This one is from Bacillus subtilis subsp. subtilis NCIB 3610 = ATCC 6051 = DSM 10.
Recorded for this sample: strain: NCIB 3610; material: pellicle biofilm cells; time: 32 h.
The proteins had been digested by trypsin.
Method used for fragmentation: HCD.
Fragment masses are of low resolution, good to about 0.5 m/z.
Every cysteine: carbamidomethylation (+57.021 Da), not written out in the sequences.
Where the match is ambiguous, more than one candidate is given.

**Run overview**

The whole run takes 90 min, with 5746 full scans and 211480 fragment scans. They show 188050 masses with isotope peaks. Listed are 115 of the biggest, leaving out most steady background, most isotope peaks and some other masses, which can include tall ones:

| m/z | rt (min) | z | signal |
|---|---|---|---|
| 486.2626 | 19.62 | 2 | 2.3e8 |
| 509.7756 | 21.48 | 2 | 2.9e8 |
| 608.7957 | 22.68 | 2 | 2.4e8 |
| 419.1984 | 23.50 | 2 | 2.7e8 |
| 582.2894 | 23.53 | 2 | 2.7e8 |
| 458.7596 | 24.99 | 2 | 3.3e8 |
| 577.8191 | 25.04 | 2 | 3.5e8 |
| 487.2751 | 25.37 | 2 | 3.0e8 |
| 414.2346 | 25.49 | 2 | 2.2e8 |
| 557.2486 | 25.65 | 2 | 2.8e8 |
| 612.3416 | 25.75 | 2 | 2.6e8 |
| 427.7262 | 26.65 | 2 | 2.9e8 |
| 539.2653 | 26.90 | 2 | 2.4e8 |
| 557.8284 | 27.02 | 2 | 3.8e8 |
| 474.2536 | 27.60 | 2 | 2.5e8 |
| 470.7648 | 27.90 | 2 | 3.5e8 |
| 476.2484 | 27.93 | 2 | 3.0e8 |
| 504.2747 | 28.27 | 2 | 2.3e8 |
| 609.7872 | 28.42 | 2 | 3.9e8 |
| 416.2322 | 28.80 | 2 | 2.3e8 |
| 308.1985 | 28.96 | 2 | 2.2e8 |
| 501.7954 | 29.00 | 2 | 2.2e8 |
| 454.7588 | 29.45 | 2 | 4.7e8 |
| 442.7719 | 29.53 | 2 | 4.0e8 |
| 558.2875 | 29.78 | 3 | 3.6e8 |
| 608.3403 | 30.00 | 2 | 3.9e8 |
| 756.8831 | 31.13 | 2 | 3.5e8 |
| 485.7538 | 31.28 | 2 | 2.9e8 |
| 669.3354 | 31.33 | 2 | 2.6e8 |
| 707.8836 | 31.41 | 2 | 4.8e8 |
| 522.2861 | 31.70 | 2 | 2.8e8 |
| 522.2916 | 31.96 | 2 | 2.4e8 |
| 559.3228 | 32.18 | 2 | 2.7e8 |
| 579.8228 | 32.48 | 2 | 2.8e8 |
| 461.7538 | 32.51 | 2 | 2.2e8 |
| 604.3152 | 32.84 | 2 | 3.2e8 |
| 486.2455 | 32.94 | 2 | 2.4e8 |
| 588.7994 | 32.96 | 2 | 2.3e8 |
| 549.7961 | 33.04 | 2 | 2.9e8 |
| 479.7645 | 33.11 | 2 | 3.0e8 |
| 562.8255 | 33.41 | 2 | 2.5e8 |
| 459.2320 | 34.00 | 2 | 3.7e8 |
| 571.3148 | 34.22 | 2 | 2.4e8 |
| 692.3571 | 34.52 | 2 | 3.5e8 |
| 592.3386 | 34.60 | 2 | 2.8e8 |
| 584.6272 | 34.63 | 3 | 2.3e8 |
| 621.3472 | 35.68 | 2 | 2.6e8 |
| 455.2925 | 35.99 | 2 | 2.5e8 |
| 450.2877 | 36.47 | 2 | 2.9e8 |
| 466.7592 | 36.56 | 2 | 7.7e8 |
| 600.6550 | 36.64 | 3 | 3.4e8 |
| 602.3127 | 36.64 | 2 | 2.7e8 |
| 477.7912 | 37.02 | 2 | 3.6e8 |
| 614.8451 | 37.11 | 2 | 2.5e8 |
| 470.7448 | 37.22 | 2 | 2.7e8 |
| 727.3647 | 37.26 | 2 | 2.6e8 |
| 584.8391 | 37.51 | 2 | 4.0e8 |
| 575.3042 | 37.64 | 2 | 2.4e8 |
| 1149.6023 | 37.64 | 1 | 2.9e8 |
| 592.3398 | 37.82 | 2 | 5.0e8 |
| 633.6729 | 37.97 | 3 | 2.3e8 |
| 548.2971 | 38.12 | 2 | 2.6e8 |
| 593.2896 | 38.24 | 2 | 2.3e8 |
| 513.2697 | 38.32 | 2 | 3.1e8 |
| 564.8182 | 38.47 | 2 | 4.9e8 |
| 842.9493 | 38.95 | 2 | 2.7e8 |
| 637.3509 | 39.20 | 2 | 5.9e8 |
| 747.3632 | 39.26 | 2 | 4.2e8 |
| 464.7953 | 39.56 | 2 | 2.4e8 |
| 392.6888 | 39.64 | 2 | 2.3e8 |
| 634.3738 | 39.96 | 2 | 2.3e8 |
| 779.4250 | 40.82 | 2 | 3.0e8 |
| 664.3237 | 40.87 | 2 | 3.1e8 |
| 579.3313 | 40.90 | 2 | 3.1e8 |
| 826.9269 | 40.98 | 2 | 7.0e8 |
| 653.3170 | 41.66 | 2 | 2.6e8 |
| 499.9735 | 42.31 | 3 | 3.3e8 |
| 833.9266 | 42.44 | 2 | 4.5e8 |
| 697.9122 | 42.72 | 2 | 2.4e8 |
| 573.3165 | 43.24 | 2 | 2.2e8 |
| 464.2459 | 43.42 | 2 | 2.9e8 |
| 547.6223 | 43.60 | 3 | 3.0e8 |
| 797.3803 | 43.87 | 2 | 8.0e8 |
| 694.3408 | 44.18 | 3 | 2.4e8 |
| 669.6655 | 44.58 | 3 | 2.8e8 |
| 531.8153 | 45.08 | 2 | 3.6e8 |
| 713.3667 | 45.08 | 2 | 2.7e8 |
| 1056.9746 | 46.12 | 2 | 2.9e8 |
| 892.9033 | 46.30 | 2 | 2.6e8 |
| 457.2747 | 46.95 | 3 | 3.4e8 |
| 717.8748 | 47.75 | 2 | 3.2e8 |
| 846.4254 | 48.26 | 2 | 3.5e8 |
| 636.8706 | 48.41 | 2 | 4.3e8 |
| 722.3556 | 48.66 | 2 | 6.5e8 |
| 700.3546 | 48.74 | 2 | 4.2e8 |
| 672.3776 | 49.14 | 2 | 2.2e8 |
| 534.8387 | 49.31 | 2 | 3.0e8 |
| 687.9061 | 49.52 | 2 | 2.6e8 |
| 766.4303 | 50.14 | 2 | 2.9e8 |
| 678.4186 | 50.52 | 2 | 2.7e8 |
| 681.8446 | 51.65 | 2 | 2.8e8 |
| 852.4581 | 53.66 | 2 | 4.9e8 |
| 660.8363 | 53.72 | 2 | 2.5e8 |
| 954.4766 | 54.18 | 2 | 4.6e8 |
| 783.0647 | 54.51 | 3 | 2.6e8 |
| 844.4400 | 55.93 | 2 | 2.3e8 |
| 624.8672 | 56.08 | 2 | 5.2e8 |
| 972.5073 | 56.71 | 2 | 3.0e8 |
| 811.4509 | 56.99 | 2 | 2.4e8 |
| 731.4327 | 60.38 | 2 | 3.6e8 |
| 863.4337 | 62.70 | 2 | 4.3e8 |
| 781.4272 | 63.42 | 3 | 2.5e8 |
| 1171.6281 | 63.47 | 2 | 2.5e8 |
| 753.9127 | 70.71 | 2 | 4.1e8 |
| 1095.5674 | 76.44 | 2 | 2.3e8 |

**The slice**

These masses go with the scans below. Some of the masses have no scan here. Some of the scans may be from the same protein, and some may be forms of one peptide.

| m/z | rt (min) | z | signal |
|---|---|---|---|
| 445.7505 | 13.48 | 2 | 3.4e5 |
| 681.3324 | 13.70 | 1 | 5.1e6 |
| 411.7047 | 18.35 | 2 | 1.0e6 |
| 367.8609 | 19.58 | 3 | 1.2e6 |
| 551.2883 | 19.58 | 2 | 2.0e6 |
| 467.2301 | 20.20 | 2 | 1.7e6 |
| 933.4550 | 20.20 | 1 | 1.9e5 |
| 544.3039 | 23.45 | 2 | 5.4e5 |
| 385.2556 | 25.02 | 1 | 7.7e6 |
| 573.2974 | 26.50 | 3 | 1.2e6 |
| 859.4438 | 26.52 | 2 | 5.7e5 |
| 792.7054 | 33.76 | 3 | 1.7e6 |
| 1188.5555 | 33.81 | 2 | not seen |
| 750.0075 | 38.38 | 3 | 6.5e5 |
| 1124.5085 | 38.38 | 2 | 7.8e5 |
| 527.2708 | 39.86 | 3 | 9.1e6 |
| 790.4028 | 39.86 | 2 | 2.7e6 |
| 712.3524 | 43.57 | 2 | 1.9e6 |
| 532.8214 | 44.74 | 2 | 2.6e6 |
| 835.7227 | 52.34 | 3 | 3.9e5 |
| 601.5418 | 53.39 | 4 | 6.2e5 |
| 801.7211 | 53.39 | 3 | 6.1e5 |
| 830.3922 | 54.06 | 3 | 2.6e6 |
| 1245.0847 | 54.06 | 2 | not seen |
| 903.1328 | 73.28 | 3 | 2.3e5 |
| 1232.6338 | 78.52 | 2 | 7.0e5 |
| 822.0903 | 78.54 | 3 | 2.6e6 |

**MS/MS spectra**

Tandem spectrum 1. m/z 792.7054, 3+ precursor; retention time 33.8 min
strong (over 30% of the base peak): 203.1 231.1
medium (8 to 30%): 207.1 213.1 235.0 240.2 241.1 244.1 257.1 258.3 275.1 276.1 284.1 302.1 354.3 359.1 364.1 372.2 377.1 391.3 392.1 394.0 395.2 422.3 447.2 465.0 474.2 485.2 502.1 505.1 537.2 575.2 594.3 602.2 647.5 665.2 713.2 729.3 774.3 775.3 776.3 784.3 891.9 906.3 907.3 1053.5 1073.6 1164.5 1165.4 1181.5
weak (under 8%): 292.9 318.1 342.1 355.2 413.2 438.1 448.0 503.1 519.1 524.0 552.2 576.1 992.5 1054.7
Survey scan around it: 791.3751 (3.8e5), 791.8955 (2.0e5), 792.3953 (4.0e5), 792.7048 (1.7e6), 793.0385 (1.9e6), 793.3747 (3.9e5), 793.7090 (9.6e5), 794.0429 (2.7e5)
Ions assigned:
275.1: y2 +KK
422.3: y3 +F
537.2: y4 +D
665.2: y5 +Q
906.3: y7 +IQ
1053.5: y8 +F
1181.5: y9 +Q
891.9: y14++
1073.6: y17++ +YAE
231.1: b2 +TE
394.0: b3 +Y
465.0: b4 +A
594.3: b5 +E
257.1: y2-H2O
519.1: y4-H2O
775.3: y6-H2O
1164.5: y9-NH3
203.1: a2
907.3: y7 isotope
1054.7: y8 isotope
Peptide matches:
  TEYAETEQNEQFIQQDFKK (0.99)
From: Toxin YokI (yokI, O31998)

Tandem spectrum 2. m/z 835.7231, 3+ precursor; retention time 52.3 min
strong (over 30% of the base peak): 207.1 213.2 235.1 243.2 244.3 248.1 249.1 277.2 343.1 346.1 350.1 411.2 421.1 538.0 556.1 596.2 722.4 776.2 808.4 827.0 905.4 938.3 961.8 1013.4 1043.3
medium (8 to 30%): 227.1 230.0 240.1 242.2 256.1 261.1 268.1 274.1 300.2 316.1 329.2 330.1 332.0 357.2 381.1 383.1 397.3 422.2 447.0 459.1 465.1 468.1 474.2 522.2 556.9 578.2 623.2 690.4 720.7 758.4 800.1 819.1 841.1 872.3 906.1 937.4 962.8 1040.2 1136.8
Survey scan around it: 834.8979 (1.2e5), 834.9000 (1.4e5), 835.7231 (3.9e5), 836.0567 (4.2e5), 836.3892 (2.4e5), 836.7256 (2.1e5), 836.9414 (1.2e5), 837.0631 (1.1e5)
Ions assigned:
248.1: y2 +TK
411.2: y3 +Y
596.2: y5 +NA
808.4: y7 +LV
776.2: y13++
905.4: y15++ +EE
961.8: y16++ +I
1043.3: y17++ +Y
235.1: b2 +M(ox)S
350.1: b3 +D
421.1: b4 +A
332.0: b3-H2O
207.1: a2
937.4: b8-H2O or y8
Peptide matches:
  M(ox)SDAYIEESFLEHELVNAYTK (0.99)
From: Toxin YokI (yokI, O31998)

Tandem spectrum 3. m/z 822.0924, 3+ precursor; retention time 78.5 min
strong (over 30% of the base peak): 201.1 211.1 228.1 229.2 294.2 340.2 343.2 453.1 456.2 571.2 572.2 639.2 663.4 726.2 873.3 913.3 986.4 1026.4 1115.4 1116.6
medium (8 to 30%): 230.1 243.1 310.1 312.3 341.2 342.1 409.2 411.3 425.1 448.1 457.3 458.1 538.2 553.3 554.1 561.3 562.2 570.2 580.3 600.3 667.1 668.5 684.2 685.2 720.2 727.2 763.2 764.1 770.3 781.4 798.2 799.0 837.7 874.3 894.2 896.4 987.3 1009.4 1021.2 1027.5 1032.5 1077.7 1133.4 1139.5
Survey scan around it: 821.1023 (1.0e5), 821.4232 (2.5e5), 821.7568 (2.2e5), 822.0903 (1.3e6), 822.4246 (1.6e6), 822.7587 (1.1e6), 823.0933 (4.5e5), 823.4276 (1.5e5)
Ions assigned:
294.2: y2 +FK
409.2: y3 +D
538.2: y4 +E
639.2: y5 +T
726.2: y6 +S
873.3: y7 +F
986.4: y8 +I
1115.4: y9 +E
663.4: y11++ +PL
229.2: b2 +DI
342.1: b3 +L
456.2: b4 +N
571.2: b5 +D
684.2: b6 +I
798.2: b7 +N
913.3: b8 +D
1026.4: b9 +I
1139.5: b10 +L
570.2: b10++
554.1: b5-NH3
1009.4: b9-NH3
561.3: b10-H2O++
201.1: a2
770.3: a7
727.2: y6 isotope
874.3: y7 isotope
987.3: y8 isotope
1027.5: b9 isotope
Peptide matches:
  DILNDINDILPLEIFSTEDFK (0.99)
From: Toxin YokI (yokI, O31998)

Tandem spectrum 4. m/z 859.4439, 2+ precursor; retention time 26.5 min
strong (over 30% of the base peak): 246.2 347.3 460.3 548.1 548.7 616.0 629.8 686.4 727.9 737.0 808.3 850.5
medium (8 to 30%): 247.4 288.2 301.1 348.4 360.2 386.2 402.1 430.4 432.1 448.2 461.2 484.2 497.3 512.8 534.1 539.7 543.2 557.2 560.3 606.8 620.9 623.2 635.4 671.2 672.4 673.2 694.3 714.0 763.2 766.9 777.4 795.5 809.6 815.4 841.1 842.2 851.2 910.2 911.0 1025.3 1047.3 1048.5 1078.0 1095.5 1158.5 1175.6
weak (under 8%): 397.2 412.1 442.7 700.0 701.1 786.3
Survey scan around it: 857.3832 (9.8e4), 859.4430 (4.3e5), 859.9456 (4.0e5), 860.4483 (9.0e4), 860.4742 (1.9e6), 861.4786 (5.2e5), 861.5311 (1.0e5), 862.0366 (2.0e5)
Ions assigned:
246.2: y2 +VK
347.3: y3 +T
460.3: y4 +L
623.2: y5 +Y
694.3: y6 +A
412.1: y7++ +E
910.2: y8 +S
1047.3: y9 +H
1175.6: y10 +Q
766.9: y13++ +DIE
795.5: y14++ +G
301.1: b3 +KGD
543.2: b5 +IE
671.2: b6 +Q
808.3: b7 +H
1095.5: b10 +SEA
629.8: b11++ +Y
686.4: b12++ +L
737.0: b13++ +T
1158.5: y10-NH3
397.2: b4-NH3
386.2: a4
850.5: parent-H2O++
461.2: y4 isotope
Peptide matches:
  KGDIEQHSEAYLTVK (0.99)
From: Toxin YokI (yokI, O31998)

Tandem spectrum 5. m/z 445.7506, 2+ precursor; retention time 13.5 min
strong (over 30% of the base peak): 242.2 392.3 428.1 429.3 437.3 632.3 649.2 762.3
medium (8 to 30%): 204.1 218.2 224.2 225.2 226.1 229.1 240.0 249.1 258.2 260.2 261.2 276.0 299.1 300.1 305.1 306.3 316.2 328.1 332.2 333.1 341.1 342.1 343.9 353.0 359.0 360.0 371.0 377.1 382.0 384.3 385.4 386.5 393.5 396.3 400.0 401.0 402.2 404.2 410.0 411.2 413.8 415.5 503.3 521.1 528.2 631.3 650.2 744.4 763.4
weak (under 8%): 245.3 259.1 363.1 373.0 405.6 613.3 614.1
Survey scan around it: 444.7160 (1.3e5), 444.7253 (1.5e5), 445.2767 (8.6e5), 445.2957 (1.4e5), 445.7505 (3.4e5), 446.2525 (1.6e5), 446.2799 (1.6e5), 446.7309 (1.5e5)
Ions assigned:
204.1: y2 +GK
305.1: y3 +T
392.3: y4 +S
521.1: y5 +E
649.2: y6 +Q
762.3: y7 +L
242.2: b2 +KL
744.4: b7
224.2: b2-H2O
225.2: b2-NH3
353.0: b3-NH3
342.1: a3
393.5: y4 isotope
650.2: y6 isotope
763.4: y7 isotope
Peptide matches:
  KLQESTGK (0.99)
From: Toxin YokI (yokI, O31998) (or a close relative)

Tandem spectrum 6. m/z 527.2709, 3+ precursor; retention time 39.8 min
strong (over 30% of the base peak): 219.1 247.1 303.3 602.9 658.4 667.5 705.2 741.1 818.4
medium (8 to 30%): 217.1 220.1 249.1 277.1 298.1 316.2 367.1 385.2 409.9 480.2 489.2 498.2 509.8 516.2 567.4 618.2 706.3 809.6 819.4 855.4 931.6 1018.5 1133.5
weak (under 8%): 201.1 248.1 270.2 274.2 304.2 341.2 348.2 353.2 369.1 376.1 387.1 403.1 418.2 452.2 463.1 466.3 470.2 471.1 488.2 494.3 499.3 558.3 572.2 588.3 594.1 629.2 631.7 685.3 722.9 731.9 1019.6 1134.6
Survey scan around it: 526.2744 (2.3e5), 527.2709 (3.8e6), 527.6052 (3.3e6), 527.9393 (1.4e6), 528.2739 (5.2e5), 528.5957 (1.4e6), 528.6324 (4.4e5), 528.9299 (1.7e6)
Ions assigned:
303.3: y2 +KR
418.2: y3 +D
489.2: y4 +A
618.2: y5 +E
705.2: y6 +S
353.2: y6++
818.4: y7 +L
409.9: y7++
931.6: y8 +L
466.3: y8++
1018.5: y9 +S
509.8: y9++
1133.5: y10 +D
567.4: y10++
602.9: y11++ +A
667.5: y12++ +E
741.1: y13++ +F
247.1: b2 +VF
376.1: b3 +E
658.4: y12-H2O++
219.1: a2
348.2: a3
706.3: y6 isotope
819.4: y7 isotope
1019.6: y9 isotope
1134.6: y10 isotope
Peptide matches:
  VFEADSLLSEADKR (0.99)
From: Toxin YokI (yokI, O31998)

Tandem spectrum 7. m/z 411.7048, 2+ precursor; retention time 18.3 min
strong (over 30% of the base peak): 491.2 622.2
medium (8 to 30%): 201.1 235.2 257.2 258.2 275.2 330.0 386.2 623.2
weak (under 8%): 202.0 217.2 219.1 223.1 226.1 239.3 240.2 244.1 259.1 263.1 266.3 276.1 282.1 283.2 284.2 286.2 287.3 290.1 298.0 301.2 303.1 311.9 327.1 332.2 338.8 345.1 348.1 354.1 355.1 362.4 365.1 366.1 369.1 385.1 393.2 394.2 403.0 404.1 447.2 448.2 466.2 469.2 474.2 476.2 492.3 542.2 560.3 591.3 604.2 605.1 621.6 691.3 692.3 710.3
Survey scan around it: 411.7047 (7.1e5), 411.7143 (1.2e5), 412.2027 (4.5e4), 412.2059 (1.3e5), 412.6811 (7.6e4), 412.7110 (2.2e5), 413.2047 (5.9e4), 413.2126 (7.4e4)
Ions assigned:
275.2: y2 +QK
491.2: y4 +SE
622.2: y5 +M
201.1: b2 +SI
332.2: b3 +M
257.2: y2-H2O
258.2: y2-NH3
386.2: y3-H2O
474.2: y4-NH3
492.3: y4 isotope
623.2: y5 isotope
Peptide matches:
  SIMSEQK (0.75)
  anything else (0.25)
From: Toxin YokI (yokI, O31998) (or a close relative), if the peptide is right

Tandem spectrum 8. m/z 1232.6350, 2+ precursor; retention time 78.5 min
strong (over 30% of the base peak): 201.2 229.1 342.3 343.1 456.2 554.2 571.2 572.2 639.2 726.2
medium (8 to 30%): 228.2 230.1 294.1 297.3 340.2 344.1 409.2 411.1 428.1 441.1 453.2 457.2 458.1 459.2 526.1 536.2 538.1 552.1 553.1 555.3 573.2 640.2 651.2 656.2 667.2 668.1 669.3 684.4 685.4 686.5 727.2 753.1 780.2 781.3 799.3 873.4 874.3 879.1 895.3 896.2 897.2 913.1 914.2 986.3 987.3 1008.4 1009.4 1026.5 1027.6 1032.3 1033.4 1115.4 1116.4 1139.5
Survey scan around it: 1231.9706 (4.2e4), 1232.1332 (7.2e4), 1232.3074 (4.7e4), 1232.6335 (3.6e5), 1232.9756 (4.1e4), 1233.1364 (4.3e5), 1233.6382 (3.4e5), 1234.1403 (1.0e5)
The same neutral mass as scan 3, in a different charge state and at about the same time. Shared peaks include scan 3's b10, y2, y3, y4, y5, y6, y7 and y9.
Ions assigned:
294.1: y2 +FK
409.2: y3 +D
538.1: y4 +E
639.2: y5 +T
726.2: y6 +S
873.4: y7 +F
1115.4: y9 +EI
229.1: b2 +DI
342.3: b3 +L
456.2: b4 +N
571.2: b5 +D
684.4: b6 +I
1026.5: b9 +NDI
1139.5: b10 +L
553.1: b5-H2O
554.2: b5-NH3
781.3: b7-NH3
1008.4: b9-H2O
1009.4: b9-NH3
201.2: a2
555.3: b5-NH3 isotope
640.2: y5 isotope
727.2: y6 isotope
Peptide matches:
  DILNDINDILPLEIFSTEDFK (0.99)
From: Toxin YokI (yokI, O31998)

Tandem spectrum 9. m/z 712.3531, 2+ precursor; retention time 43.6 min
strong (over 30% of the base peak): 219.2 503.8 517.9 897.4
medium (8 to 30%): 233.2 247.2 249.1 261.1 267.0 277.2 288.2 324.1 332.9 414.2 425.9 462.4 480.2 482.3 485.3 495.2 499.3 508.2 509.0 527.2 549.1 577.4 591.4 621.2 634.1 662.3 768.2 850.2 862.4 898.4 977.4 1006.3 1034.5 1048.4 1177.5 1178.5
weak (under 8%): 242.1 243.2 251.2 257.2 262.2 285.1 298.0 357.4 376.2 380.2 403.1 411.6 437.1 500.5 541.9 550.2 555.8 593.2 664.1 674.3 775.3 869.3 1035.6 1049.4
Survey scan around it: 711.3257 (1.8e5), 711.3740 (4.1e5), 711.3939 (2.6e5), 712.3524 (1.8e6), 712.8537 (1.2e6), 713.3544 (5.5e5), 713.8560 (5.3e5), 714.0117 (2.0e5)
Against scan 6, the neutral mass is about 156.10 Da lighter. The peaks in common include that scan's b2 and b3. Shifted by that mass: that scan's y6 to 549.1 (y5 here), y7 to 662.3 (y6 here), y8 to 775.3 (y7 here), y9 to 862.4 (y8 here), y10 to 977.4 (y9 here).
Ions assigned:
549.1: y5
662.3: y6 +L
775.3: y7 +L
862.4: y8 +S
977.4: y9 +D
1048.4: y10 +A
1177.5: y11 +E
247.2: b2 +VF
376.2: b3 +E
219.2: a2
621.2: a6
550.2: y5 isotope
1049.4: y10 isotope
1178.5: y11 isotope
Peptide matches:
  VFEADSLLSEADK (0.99)
From: Toxin YokI (yokI, O31998)

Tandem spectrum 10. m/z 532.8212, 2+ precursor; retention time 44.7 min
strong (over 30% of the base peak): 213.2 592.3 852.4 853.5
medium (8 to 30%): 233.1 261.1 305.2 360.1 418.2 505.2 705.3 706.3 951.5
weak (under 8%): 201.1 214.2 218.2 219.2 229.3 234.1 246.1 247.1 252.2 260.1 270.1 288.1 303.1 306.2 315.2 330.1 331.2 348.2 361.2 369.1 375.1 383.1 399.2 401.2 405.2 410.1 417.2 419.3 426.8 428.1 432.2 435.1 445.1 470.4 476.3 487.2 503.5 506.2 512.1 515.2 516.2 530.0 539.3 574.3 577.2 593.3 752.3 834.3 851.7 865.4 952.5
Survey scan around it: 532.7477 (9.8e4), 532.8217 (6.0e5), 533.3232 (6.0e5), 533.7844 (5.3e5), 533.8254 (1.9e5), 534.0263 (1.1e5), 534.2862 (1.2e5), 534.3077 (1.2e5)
Ions assigned:
218.2: y2 +AK
305.2: y3 +S
418.2: y4 +I
505.2: y5 +S
592.3: y6 +S
705.3: y7 +L
852.4: y8 +F
951.5: y9 +V
213.2: b2 +IV
360.1: b3 +F
401.2: y4-NH3
487.2: y5-H2O
574.3: y6-H2O
361.2: b3 isotope
506.2: y5 isotope
593.3: y6 isotope
706.3: y7 isotope
853.5: y8 isotope
952.5: y9 isotope
Peptide matches:
  IVFLSSISAK (0.99)
From: Toxin YokI (yokI, O31998)

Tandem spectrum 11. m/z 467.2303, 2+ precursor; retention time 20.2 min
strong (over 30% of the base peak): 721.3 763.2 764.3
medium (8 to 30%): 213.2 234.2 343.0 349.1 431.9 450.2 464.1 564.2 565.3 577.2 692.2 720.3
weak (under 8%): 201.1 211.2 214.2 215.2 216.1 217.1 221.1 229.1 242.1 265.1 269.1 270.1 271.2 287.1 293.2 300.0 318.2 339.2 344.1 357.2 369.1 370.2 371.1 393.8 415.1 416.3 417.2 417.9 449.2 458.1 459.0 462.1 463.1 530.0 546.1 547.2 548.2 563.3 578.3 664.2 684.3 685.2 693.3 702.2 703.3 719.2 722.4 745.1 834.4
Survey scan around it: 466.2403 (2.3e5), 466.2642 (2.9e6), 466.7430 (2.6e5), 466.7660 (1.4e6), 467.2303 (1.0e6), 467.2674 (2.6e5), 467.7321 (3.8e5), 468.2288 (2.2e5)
Ions assigned:
234.2: y2 +SK
349.1: y3 +D
464.1: y4 +D
577.2: y5 +L
692.2: y6 +D
763.2: y7 +A
431.9: y8++ +V
242.1: b3 +AVA
357.2: b4 +D
339.2: b4-H2O
578.3: y5 isotope
693.3: y6 isotope
764.3: y7 isotope
Peptide matches:
  AVADLDDSK (0.99)
From: Toxin YokI (yokI, O31998)

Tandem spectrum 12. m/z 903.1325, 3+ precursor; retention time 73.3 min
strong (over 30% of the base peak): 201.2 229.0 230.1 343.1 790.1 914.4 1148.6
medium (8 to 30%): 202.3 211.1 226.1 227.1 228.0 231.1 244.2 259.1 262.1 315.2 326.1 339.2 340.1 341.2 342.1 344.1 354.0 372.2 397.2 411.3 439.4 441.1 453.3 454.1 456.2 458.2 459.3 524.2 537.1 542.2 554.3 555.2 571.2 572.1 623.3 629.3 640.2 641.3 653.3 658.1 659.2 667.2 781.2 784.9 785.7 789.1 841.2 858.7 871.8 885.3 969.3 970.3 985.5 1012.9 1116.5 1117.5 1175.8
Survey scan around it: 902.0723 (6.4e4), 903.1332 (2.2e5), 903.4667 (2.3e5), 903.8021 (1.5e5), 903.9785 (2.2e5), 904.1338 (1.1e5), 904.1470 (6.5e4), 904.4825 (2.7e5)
Relative to scan 8, the neutral mass is about 243.12 Da heavier. The peaks in common include that scan's b2, b3, b4 and b5. Moved by the same mass: scan 8's y2 to 537.1 (y4 here), y6 to 969.3 (y8 here), y7 to 1116.5 (y9 here).
Ions assigned:
262.1: y2 +DK
537.1: y4 +FK
969.3: y8
1116.5: y9 +F
784.9: y13++
1012.9: y17++
229.0: b2 +DI
342.1: b3 +L
456.2: b4 +N
571.2: b5 +D
372.2: y3-H2O
211.1: b2-H2O
201.2: a2
1117.5: y9 isotope
Peptide matches:
  DILNDINDILPLEIFSTEDFKDK (0.99)
From: Toxin YokI (yokI, O31998)

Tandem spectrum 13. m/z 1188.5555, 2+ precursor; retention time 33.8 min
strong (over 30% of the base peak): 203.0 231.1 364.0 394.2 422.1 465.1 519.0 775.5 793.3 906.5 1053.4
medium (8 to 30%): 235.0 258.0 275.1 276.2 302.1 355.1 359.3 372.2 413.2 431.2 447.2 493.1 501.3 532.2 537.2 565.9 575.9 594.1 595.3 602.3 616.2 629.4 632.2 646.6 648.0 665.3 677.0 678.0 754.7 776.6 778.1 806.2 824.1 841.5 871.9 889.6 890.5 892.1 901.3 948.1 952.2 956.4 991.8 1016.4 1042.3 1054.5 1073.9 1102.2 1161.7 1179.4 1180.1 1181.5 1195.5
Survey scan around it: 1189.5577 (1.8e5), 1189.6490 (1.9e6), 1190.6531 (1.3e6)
Same neutral mass as scan 1, at another charge and at about the same time. Shared peaks include that scan's y2, y3, y4, y5, y7, y8, y9 and y14++.
Ions assigned:
275.1: y2 +KK
422.1: y3 +F
537.2: y4 +D
665.3: y5 +Q
793.3: y6 +Q
906.5: y7 +I
1053.4: y8 +F
1181.5: y9 +Q
841.5: y13++
892.1: y14++ +T
956.4: y15++ +E
231.1: b2 +TE
394.2: b3 +Y
465.1: b4 +A
594.1: b5 +E
952.2: b8 +TEQ
1195.5: b10 +NE
447.2: b4-H2O
806.2: b7-H2O
203.0: a2
1179.4: parent-H2O++
1054.5: y8 isotope
Peptide matches:
  TEYAETEQNEQFIQQDFKK (0.99)
From: Toxin YokI (yokI, O31998)

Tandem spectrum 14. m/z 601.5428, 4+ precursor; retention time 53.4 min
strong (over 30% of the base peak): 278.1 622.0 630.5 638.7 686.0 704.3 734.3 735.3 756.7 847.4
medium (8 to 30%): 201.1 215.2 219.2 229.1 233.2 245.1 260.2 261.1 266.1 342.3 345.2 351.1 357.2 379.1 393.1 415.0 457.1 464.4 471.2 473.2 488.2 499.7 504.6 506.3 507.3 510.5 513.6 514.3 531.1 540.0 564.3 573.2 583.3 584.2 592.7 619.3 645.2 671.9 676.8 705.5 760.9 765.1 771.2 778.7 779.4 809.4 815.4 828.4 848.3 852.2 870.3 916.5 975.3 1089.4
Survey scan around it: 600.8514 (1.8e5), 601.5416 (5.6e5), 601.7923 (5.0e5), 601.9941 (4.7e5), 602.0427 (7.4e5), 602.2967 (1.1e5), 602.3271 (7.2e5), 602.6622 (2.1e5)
Ions assigned:
278.1: y2 +MK
393.1: y3 +D
506.3: y4 +I
619.3: y5 +L
734.3: y6 +D
847.4: y7 +I
638.7: y10++ +DQW
219.2: b2 +AF
771.2: b6
870.3: b7 +V
464.4: b8++ +G
564.3: b10++ +VT
622.0: b11++ +D
686.0: b12++ +Q
778.7: b13++ +W
488.2: y4-H2O
676.8: b12-H2O++
260.2: b4++ or y2-H2O
507.3: y4 isotope
735.3: y6 isotope
848.3: y7 isotope
Peptide matches:
  AFYHDHVGVTDQWIDLIDMK (0.99)
From: Toxin YokI (yokI, O31998)

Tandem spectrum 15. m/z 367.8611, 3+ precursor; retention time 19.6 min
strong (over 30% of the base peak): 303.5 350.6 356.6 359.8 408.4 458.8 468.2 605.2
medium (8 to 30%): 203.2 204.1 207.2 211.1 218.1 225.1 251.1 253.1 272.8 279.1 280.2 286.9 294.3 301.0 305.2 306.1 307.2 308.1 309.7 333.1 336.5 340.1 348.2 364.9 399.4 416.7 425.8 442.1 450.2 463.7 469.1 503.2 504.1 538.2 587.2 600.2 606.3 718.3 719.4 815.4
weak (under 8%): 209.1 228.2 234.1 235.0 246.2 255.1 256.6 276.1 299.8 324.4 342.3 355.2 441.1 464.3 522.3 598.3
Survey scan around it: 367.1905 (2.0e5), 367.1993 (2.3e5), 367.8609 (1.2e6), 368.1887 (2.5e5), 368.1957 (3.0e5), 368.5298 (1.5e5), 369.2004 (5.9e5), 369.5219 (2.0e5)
Ions assigned:
218.1: y2 +AK
305.2: y3 +S
468.2: y4 +Y
605.2: y5 +H
303.5: y5++
718.3: y6 +I
359.8: y6++
815.4: y7 +P
408.4: y7++
458.8: y8++ +T
350.6: y6-H2O++
399.4: b7++ or y7-H2O++
469.1: y4 isotope
606.3: y5 isotope
719.4: y6 isotope
Peptide matches:
  NATPIHYSAK (0.99)
From: Toxin YokI (yokI, O31998)

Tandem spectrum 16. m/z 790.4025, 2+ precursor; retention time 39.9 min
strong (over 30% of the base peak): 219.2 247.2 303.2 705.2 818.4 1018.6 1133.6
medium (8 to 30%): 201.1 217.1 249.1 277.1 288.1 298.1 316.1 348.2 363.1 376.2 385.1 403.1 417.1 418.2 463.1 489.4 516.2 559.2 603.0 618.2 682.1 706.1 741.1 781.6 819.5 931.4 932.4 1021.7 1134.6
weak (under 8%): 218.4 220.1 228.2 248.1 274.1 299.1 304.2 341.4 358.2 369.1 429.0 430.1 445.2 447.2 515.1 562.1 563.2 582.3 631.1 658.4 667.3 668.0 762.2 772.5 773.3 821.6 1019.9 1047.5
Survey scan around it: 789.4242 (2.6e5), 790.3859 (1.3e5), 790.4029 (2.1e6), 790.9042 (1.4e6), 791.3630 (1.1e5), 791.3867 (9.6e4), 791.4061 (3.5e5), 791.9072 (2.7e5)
Same neutral mass as scan 6, at another charge and at about the same time. Shared peaks include scan 6's y6, y7, y8, y9, y10, y11++, y12++ and y13++.
Ions assigned:
303.2: y2 +KR
418.2: y3 +D
489.4: y4 +A
618.2: y5 +E
705.2: y6 +S
818.4: y7 +L
931.4: y8 +L
1018.6: y9 +S
1133.6: y10 +D
603.0: y11++ +A
667.3: y12++ +E
741.1: y13++ +F
247.2: b2 +VF
376.2: b3 +E
447.2: b4 +A
562.1: b5 +D
762.2: b7 +SL
358.2: b3-H2O
219.2: a2
348.2: a3
781.6: parent-H2O++
706.1: y6 isotope
819.5: y7 isotope
932.4: y8 isotope
1134.6: y10 isotope
Peptide matches:
  VFEADSLLSEADKR (0.99)
From: Toxin YokI (yokI, O31998)

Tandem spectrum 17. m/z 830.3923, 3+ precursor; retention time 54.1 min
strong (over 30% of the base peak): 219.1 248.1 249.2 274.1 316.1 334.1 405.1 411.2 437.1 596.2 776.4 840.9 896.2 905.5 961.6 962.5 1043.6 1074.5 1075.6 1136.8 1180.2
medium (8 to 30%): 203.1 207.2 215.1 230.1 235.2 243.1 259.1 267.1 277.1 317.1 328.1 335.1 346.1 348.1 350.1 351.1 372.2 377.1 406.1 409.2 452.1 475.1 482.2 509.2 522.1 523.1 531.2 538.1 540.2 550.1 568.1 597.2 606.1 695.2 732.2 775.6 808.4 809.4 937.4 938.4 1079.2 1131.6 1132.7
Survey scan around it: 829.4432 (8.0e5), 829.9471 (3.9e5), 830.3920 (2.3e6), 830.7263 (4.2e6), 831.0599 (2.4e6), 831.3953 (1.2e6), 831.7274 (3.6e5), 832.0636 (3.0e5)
Against scan 2, the neutral mass is about 15.99 Da lighter. Shared peaks include scan 2's y2, y3, y5, y7 and y16++. Moved by the same mass: that scan's b2 to 219.1, b3 to 334.1, b4 to 405.1.
Ions assigned:
248.1: y2 +TK
411.2: y3 +Y
482.2: y4 +A
596.2: y5 +N
695.2: y6 +V
348.1: y6++
808.4: y7 +L
937.4: y8 +E
1074.5: y9 +H
732.2: y12++ +FLE
840.9: y14++ +ES
961.6: y16++ +IE
219.1: b2 +MS
334.1: b3 +D
405.1: b4 +A
568.1: b5 +Y
230.1: y2-H2O
316.1: b3-H2O
550.1: b5-H2O
377.1: a4
597.2: y5 isotope
809.4: y7 isotope
938.4: y8 isotope
Peptide matches:
  MSDAYIEESFLEHELVNAYTK (0.99)
From: Toxin YokI (yokI, O31998)

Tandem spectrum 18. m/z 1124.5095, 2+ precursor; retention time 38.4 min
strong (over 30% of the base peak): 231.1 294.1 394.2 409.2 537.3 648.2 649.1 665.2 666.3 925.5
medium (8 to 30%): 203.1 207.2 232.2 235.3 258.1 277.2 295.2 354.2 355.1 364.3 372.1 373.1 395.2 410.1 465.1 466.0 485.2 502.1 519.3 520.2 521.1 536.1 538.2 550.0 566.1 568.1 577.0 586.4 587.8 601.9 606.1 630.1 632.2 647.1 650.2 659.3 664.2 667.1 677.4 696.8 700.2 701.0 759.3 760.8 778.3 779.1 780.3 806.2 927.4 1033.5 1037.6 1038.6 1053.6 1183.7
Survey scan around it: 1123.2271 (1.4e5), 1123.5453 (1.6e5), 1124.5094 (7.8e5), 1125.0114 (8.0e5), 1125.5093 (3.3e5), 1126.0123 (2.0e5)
Compared with scan 1, this peptide measures about 128.09 Da lighter. The peaks in common include scan 1's b2, b3 and b4. Shifted by that mass: that scan's y3 to 294.1 (y2 here), y4 to 409.2 (y3 here), y5 to 537.3 (y4 here), y7 to 778.3 (y6 here), y8 to 925.5 (y7 here).
Ions assigned:
294.1: y2 +FK
409.2: y3 +D
537.3: y4 +Q
665.2: y5 +Q
778.3: y6 +I
925.5: y7 +F
1053.6: y8 +Q
231.1: b2 +TE
394.2: b3 +Y
465.1: b4 +A
203.1: a2
395.2: b3 isotope
538.2: y4 isotope
666.3: y5 isotope
Peptide matches:
  TEYAETEQNEQFIQQDFK (0.99)
From: Toxin YokI (yokI, O31998)

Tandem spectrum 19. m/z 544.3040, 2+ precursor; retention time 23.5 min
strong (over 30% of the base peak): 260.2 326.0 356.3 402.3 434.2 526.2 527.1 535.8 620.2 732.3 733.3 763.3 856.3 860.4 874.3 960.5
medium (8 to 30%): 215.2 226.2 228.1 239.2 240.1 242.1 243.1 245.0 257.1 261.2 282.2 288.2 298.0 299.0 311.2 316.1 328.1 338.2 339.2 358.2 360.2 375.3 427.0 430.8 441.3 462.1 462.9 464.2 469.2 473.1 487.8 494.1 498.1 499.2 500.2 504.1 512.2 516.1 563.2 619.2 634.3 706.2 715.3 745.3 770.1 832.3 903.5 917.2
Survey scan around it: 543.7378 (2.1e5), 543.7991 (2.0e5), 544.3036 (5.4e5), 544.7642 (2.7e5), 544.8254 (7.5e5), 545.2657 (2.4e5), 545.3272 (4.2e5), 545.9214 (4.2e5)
Ions assigned:
260.2: y2 +LK
375.3: y3 +D
504.1: y4 +E
619.2: y5 +D
732.3: y6 +L
860.4: y7 +K
430.8: y7++
487.8: y8++ +N
228.1: b2 +IN
356.3: b3 +K
469.2: b4 +L
242.1: y2-H2O
243.1: y2-NH3
715.3: y6-NH3
338.2: b3-H2O
339.2: b3-NH3
328.1: a3
Peptide matches:
  INKLDEDLK (0.50)
  LNKLDEDLK (0.50)
I/L variants: identical fragment masses.
From: Toxin YokI (yokI, O31998) (or a close relative)

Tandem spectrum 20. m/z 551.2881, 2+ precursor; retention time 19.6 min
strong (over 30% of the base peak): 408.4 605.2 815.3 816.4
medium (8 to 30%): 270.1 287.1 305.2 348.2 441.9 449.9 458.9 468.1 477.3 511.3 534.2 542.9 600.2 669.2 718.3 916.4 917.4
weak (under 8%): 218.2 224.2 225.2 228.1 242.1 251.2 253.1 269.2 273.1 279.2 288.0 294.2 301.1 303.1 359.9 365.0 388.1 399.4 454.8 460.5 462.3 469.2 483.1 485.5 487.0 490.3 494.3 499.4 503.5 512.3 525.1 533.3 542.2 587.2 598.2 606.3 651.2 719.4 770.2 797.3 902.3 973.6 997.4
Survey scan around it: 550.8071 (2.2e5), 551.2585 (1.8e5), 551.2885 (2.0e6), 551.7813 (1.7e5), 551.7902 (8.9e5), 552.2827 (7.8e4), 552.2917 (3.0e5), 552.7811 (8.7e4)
The same neutral mass as scan 15, at another charge and at about the same time. Shared peaks include scan 15's y3, y4, y5, y5++, y6, y7, y7++ and y8++.
Ions assigned:
218.2: y2 +AK
305.2: y3 +S
468.1: y4 +Y
605.2: y5 +H
303.1: y5++
718.3: y6 +I
815.3: y7 +P
408.4: y7++
916.4: y8 +T
458.9: y8++
797.3: b7
587.2: y5-H2O
449.9: y8-H2O++
269.2: b3-H2O
270.1: b3-NH3
287.1: b3 or y3-H2O
719.4: y6 isotope
816.4: y7 isotope
917.4: y8 isotope
Peptide matches:
  NATPIHYSAK (0.99)
From: Toxin YokI (yokI, O31998)

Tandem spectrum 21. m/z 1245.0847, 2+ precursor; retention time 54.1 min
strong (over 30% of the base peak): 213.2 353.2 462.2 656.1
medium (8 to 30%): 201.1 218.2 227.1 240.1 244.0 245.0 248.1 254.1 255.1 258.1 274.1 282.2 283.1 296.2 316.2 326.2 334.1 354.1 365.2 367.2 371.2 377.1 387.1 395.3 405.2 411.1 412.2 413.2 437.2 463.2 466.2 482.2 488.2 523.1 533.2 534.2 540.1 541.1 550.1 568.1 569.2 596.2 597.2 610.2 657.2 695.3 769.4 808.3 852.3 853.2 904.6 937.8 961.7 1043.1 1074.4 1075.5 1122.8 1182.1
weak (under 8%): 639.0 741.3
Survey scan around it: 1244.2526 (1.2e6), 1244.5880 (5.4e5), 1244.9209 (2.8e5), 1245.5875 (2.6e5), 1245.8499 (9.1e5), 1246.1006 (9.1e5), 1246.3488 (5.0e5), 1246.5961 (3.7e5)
Same neutral mass as scan 17, in a different charge state and at about the same time. The peaks in common include that scan's y2, y3, y4, y5, y6, y7, y9 and y16++.
Ions assigned:
248.1: y2 +TK
411.1: y3 +Y
482.2: y4 +A
596.2: y5 +N
695.3: y6 +V
808.3: y7 +L
1074.4: y9 +HE
961.7: y16++
1043.1: y17++ +Y
334.1: b3 +MSD
405.2: b4 +A
568.1: b5 +Y
387.1: b4-H2O
550.1: b5-H2O
377.1: a4
540.1: a5
569.2: b5 isotope
597.2: y5 isotope
Peptide matches:
  MSDAYIEESFLEHELVNAYTK (0.99)
From: Toxin YokI (yokI, O31998)

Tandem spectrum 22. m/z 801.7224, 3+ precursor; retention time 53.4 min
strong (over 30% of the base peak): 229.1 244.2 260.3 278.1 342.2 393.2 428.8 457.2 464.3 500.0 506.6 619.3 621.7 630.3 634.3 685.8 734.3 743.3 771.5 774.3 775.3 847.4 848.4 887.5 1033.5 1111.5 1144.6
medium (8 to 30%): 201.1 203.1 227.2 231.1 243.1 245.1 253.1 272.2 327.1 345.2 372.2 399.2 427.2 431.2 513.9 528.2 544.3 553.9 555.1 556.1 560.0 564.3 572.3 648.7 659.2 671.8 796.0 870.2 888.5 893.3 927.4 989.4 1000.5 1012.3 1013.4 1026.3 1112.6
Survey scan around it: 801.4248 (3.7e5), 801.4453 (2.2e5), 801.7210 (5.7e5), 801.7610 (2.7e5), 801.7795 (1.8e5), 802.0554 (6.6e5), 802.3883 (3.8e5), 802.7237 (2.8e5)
The same neutral mass as scan 14, at another charge and at about the same time. The peaks in common include that scan's b10++, b11++, b12++, y2, y3, y5, y6 and y7.
Ions assigned:
278.1: y2 +MK
393.2: y3 +D
619.3: y5 +LI
734.3: y6 +D
847.4: y7 +I
1033.5: y8 +W
260.3: b4++
634.3: b5 +D
771.5: b6 +H
870.2: b7 +V
927.4: b8 +G
464.3: b8++
1026.3: b9 +V
564.3: b10++ +T
621.7: b11++ +D
685.8: b12++ +Q
893.3: b15++ +WID
201.1: b2-H2O
796.0: parent-H2O+++
848.4: y7 isotope
Peptide matches:
  AFYHDHVGVTDQWIDLIDMK (0.99)
From: Toxin YokI (yokI, O31998)

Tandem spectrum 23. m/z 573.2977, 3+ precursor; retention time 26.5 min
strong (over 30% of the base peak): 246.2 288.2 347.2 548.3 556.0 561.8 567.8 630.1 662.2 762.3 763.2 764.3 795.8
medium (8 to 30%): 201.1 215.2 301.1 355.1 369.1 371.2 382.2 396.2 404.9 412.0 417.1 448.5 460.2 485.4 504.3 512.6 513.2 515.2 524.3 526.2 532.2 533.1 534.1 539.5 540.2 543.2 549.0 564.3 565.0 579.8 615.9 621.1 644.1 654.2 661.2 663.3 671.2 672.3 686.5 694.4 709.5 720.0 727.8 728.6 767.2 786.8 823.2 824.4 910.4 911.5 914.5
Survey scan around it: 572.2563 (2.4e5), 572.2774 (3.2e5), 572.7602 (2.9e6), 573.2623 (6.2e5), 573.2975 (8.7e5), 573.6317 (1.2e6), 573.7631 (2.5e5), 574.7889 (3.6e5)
The same neutral mass as scan 4, in a different charge state and at about the same time. Shared peaks include that scan's b11++, b12++, y2, y3, y4, y6, y8 and y14++.
Ions assigned:
246.2: y2 +VK
347.2: y3 +T
460.2: y4 +L
694.4: y6 +AY
910.4: y8 +SE
524.3: y9++ +H
709.5: y12++ +IEQ
795.8: y14++ +GD
301.1: b3 +KGD
543.2: b5 +IE
671.2: b6 +Q
404.9: b7++ +H
448.5: b8++ +S
548.3: b10++ +EA
630.1: b11++ +Y
686.5: b12++ +L
526.2: b5-NH3
Peptide matches:
  KGDIEQHSEAYLTVK (0.99)
From: Toxin YokI (yokI, O31998)

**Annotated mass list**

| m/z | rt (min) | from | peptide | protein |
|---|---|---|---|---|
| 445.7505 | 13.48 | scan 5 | KLQESTGK | yokI (or a close relative) |
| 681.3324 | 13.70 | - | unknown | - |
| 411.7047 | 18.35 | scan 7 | SIMSEQK (uncertain) | yokI (or a close relative), if the peptide is right |
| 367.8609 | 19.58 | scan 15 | NATPIHYSAK | yokI |
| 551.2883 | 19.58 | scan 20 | NATPIHYSAK | yokI |
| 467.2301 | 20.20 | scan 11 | AVADLDDSK | yokI |
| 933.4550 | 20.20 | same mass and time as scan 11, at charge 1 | AVADLDDSK | yokI |
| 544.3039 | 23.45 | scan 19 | INKLDEDLK (I or L uncertain) | yokI (or a close relative) |
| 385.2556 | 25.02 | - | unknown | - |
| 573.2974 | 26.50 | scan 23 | KGDIEQHSEAYLTVK | yokI |
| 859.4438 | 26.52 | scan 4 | KGDIEQHSEAYLTVK | yokI |
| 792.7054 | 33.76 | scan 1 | TEYAETEQNEQFIQQDFKK | yokI |
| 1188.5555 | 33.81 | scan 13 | TEYAETEQNEQFIQQDFKK | yokI |
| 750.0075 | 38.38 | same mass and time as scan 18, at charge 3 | TEYAETEQNEQFIQQDFK | yokI |
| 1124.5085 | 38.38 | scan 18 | TEYAETEQNEQFIQQDFK | yokI |
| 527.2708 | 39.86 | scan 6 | VFEADSLLSEADKR | yokI |
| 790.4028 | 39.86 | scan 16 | VFEADSLLSEADKR | yokI |
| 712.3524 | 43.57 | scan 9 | VFEADSLLSEADK | yokI |
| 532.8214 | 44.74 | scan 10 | IVFLSSISAK | yokI |
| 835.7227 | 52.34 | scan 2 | M(ox)SDAYIEESFLEHELVNAYTK | yokI |
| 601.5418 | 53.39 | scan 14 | AFYHDHVGVTDQWIDLIDMK | yokI |
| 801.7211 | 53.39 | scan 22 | AFYHDHVGVTDQWIDLIDMK | yokI |
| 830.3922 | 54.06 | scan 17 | MSDAYIEESFLEHELVNAYTK | yokI |
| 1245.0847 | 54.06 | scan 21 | MSDAYIEESFLEHELVNAYTK | yokI |
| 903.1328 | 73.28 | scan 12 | DILNDINDILPLEIFSTEDFKDK | yokI |
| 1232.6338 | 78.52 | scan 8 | DILNDINDILPLEIFSTEDFK | yokI |
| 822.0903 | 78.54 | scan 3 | DILNDINDILPLEIFSTEDFK | yokI |

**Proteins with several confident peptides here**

- Scans 1, 2, 3, 4, 5, 6, 8, 9, 10, 11, 12, 13, 14, 15, 16, 17, 18, 19, 20, 21, 22 and 23: 14 peptides of Toxin YokI (yokI, O31998). These scans cover residues 3-16, 36-44, 55-84, 90-110, 124-146, 161-195, 198-207 and 218-232 of its 571 residues. 2 of the peptides could also come from a close relative. Scan 7 may belong here too.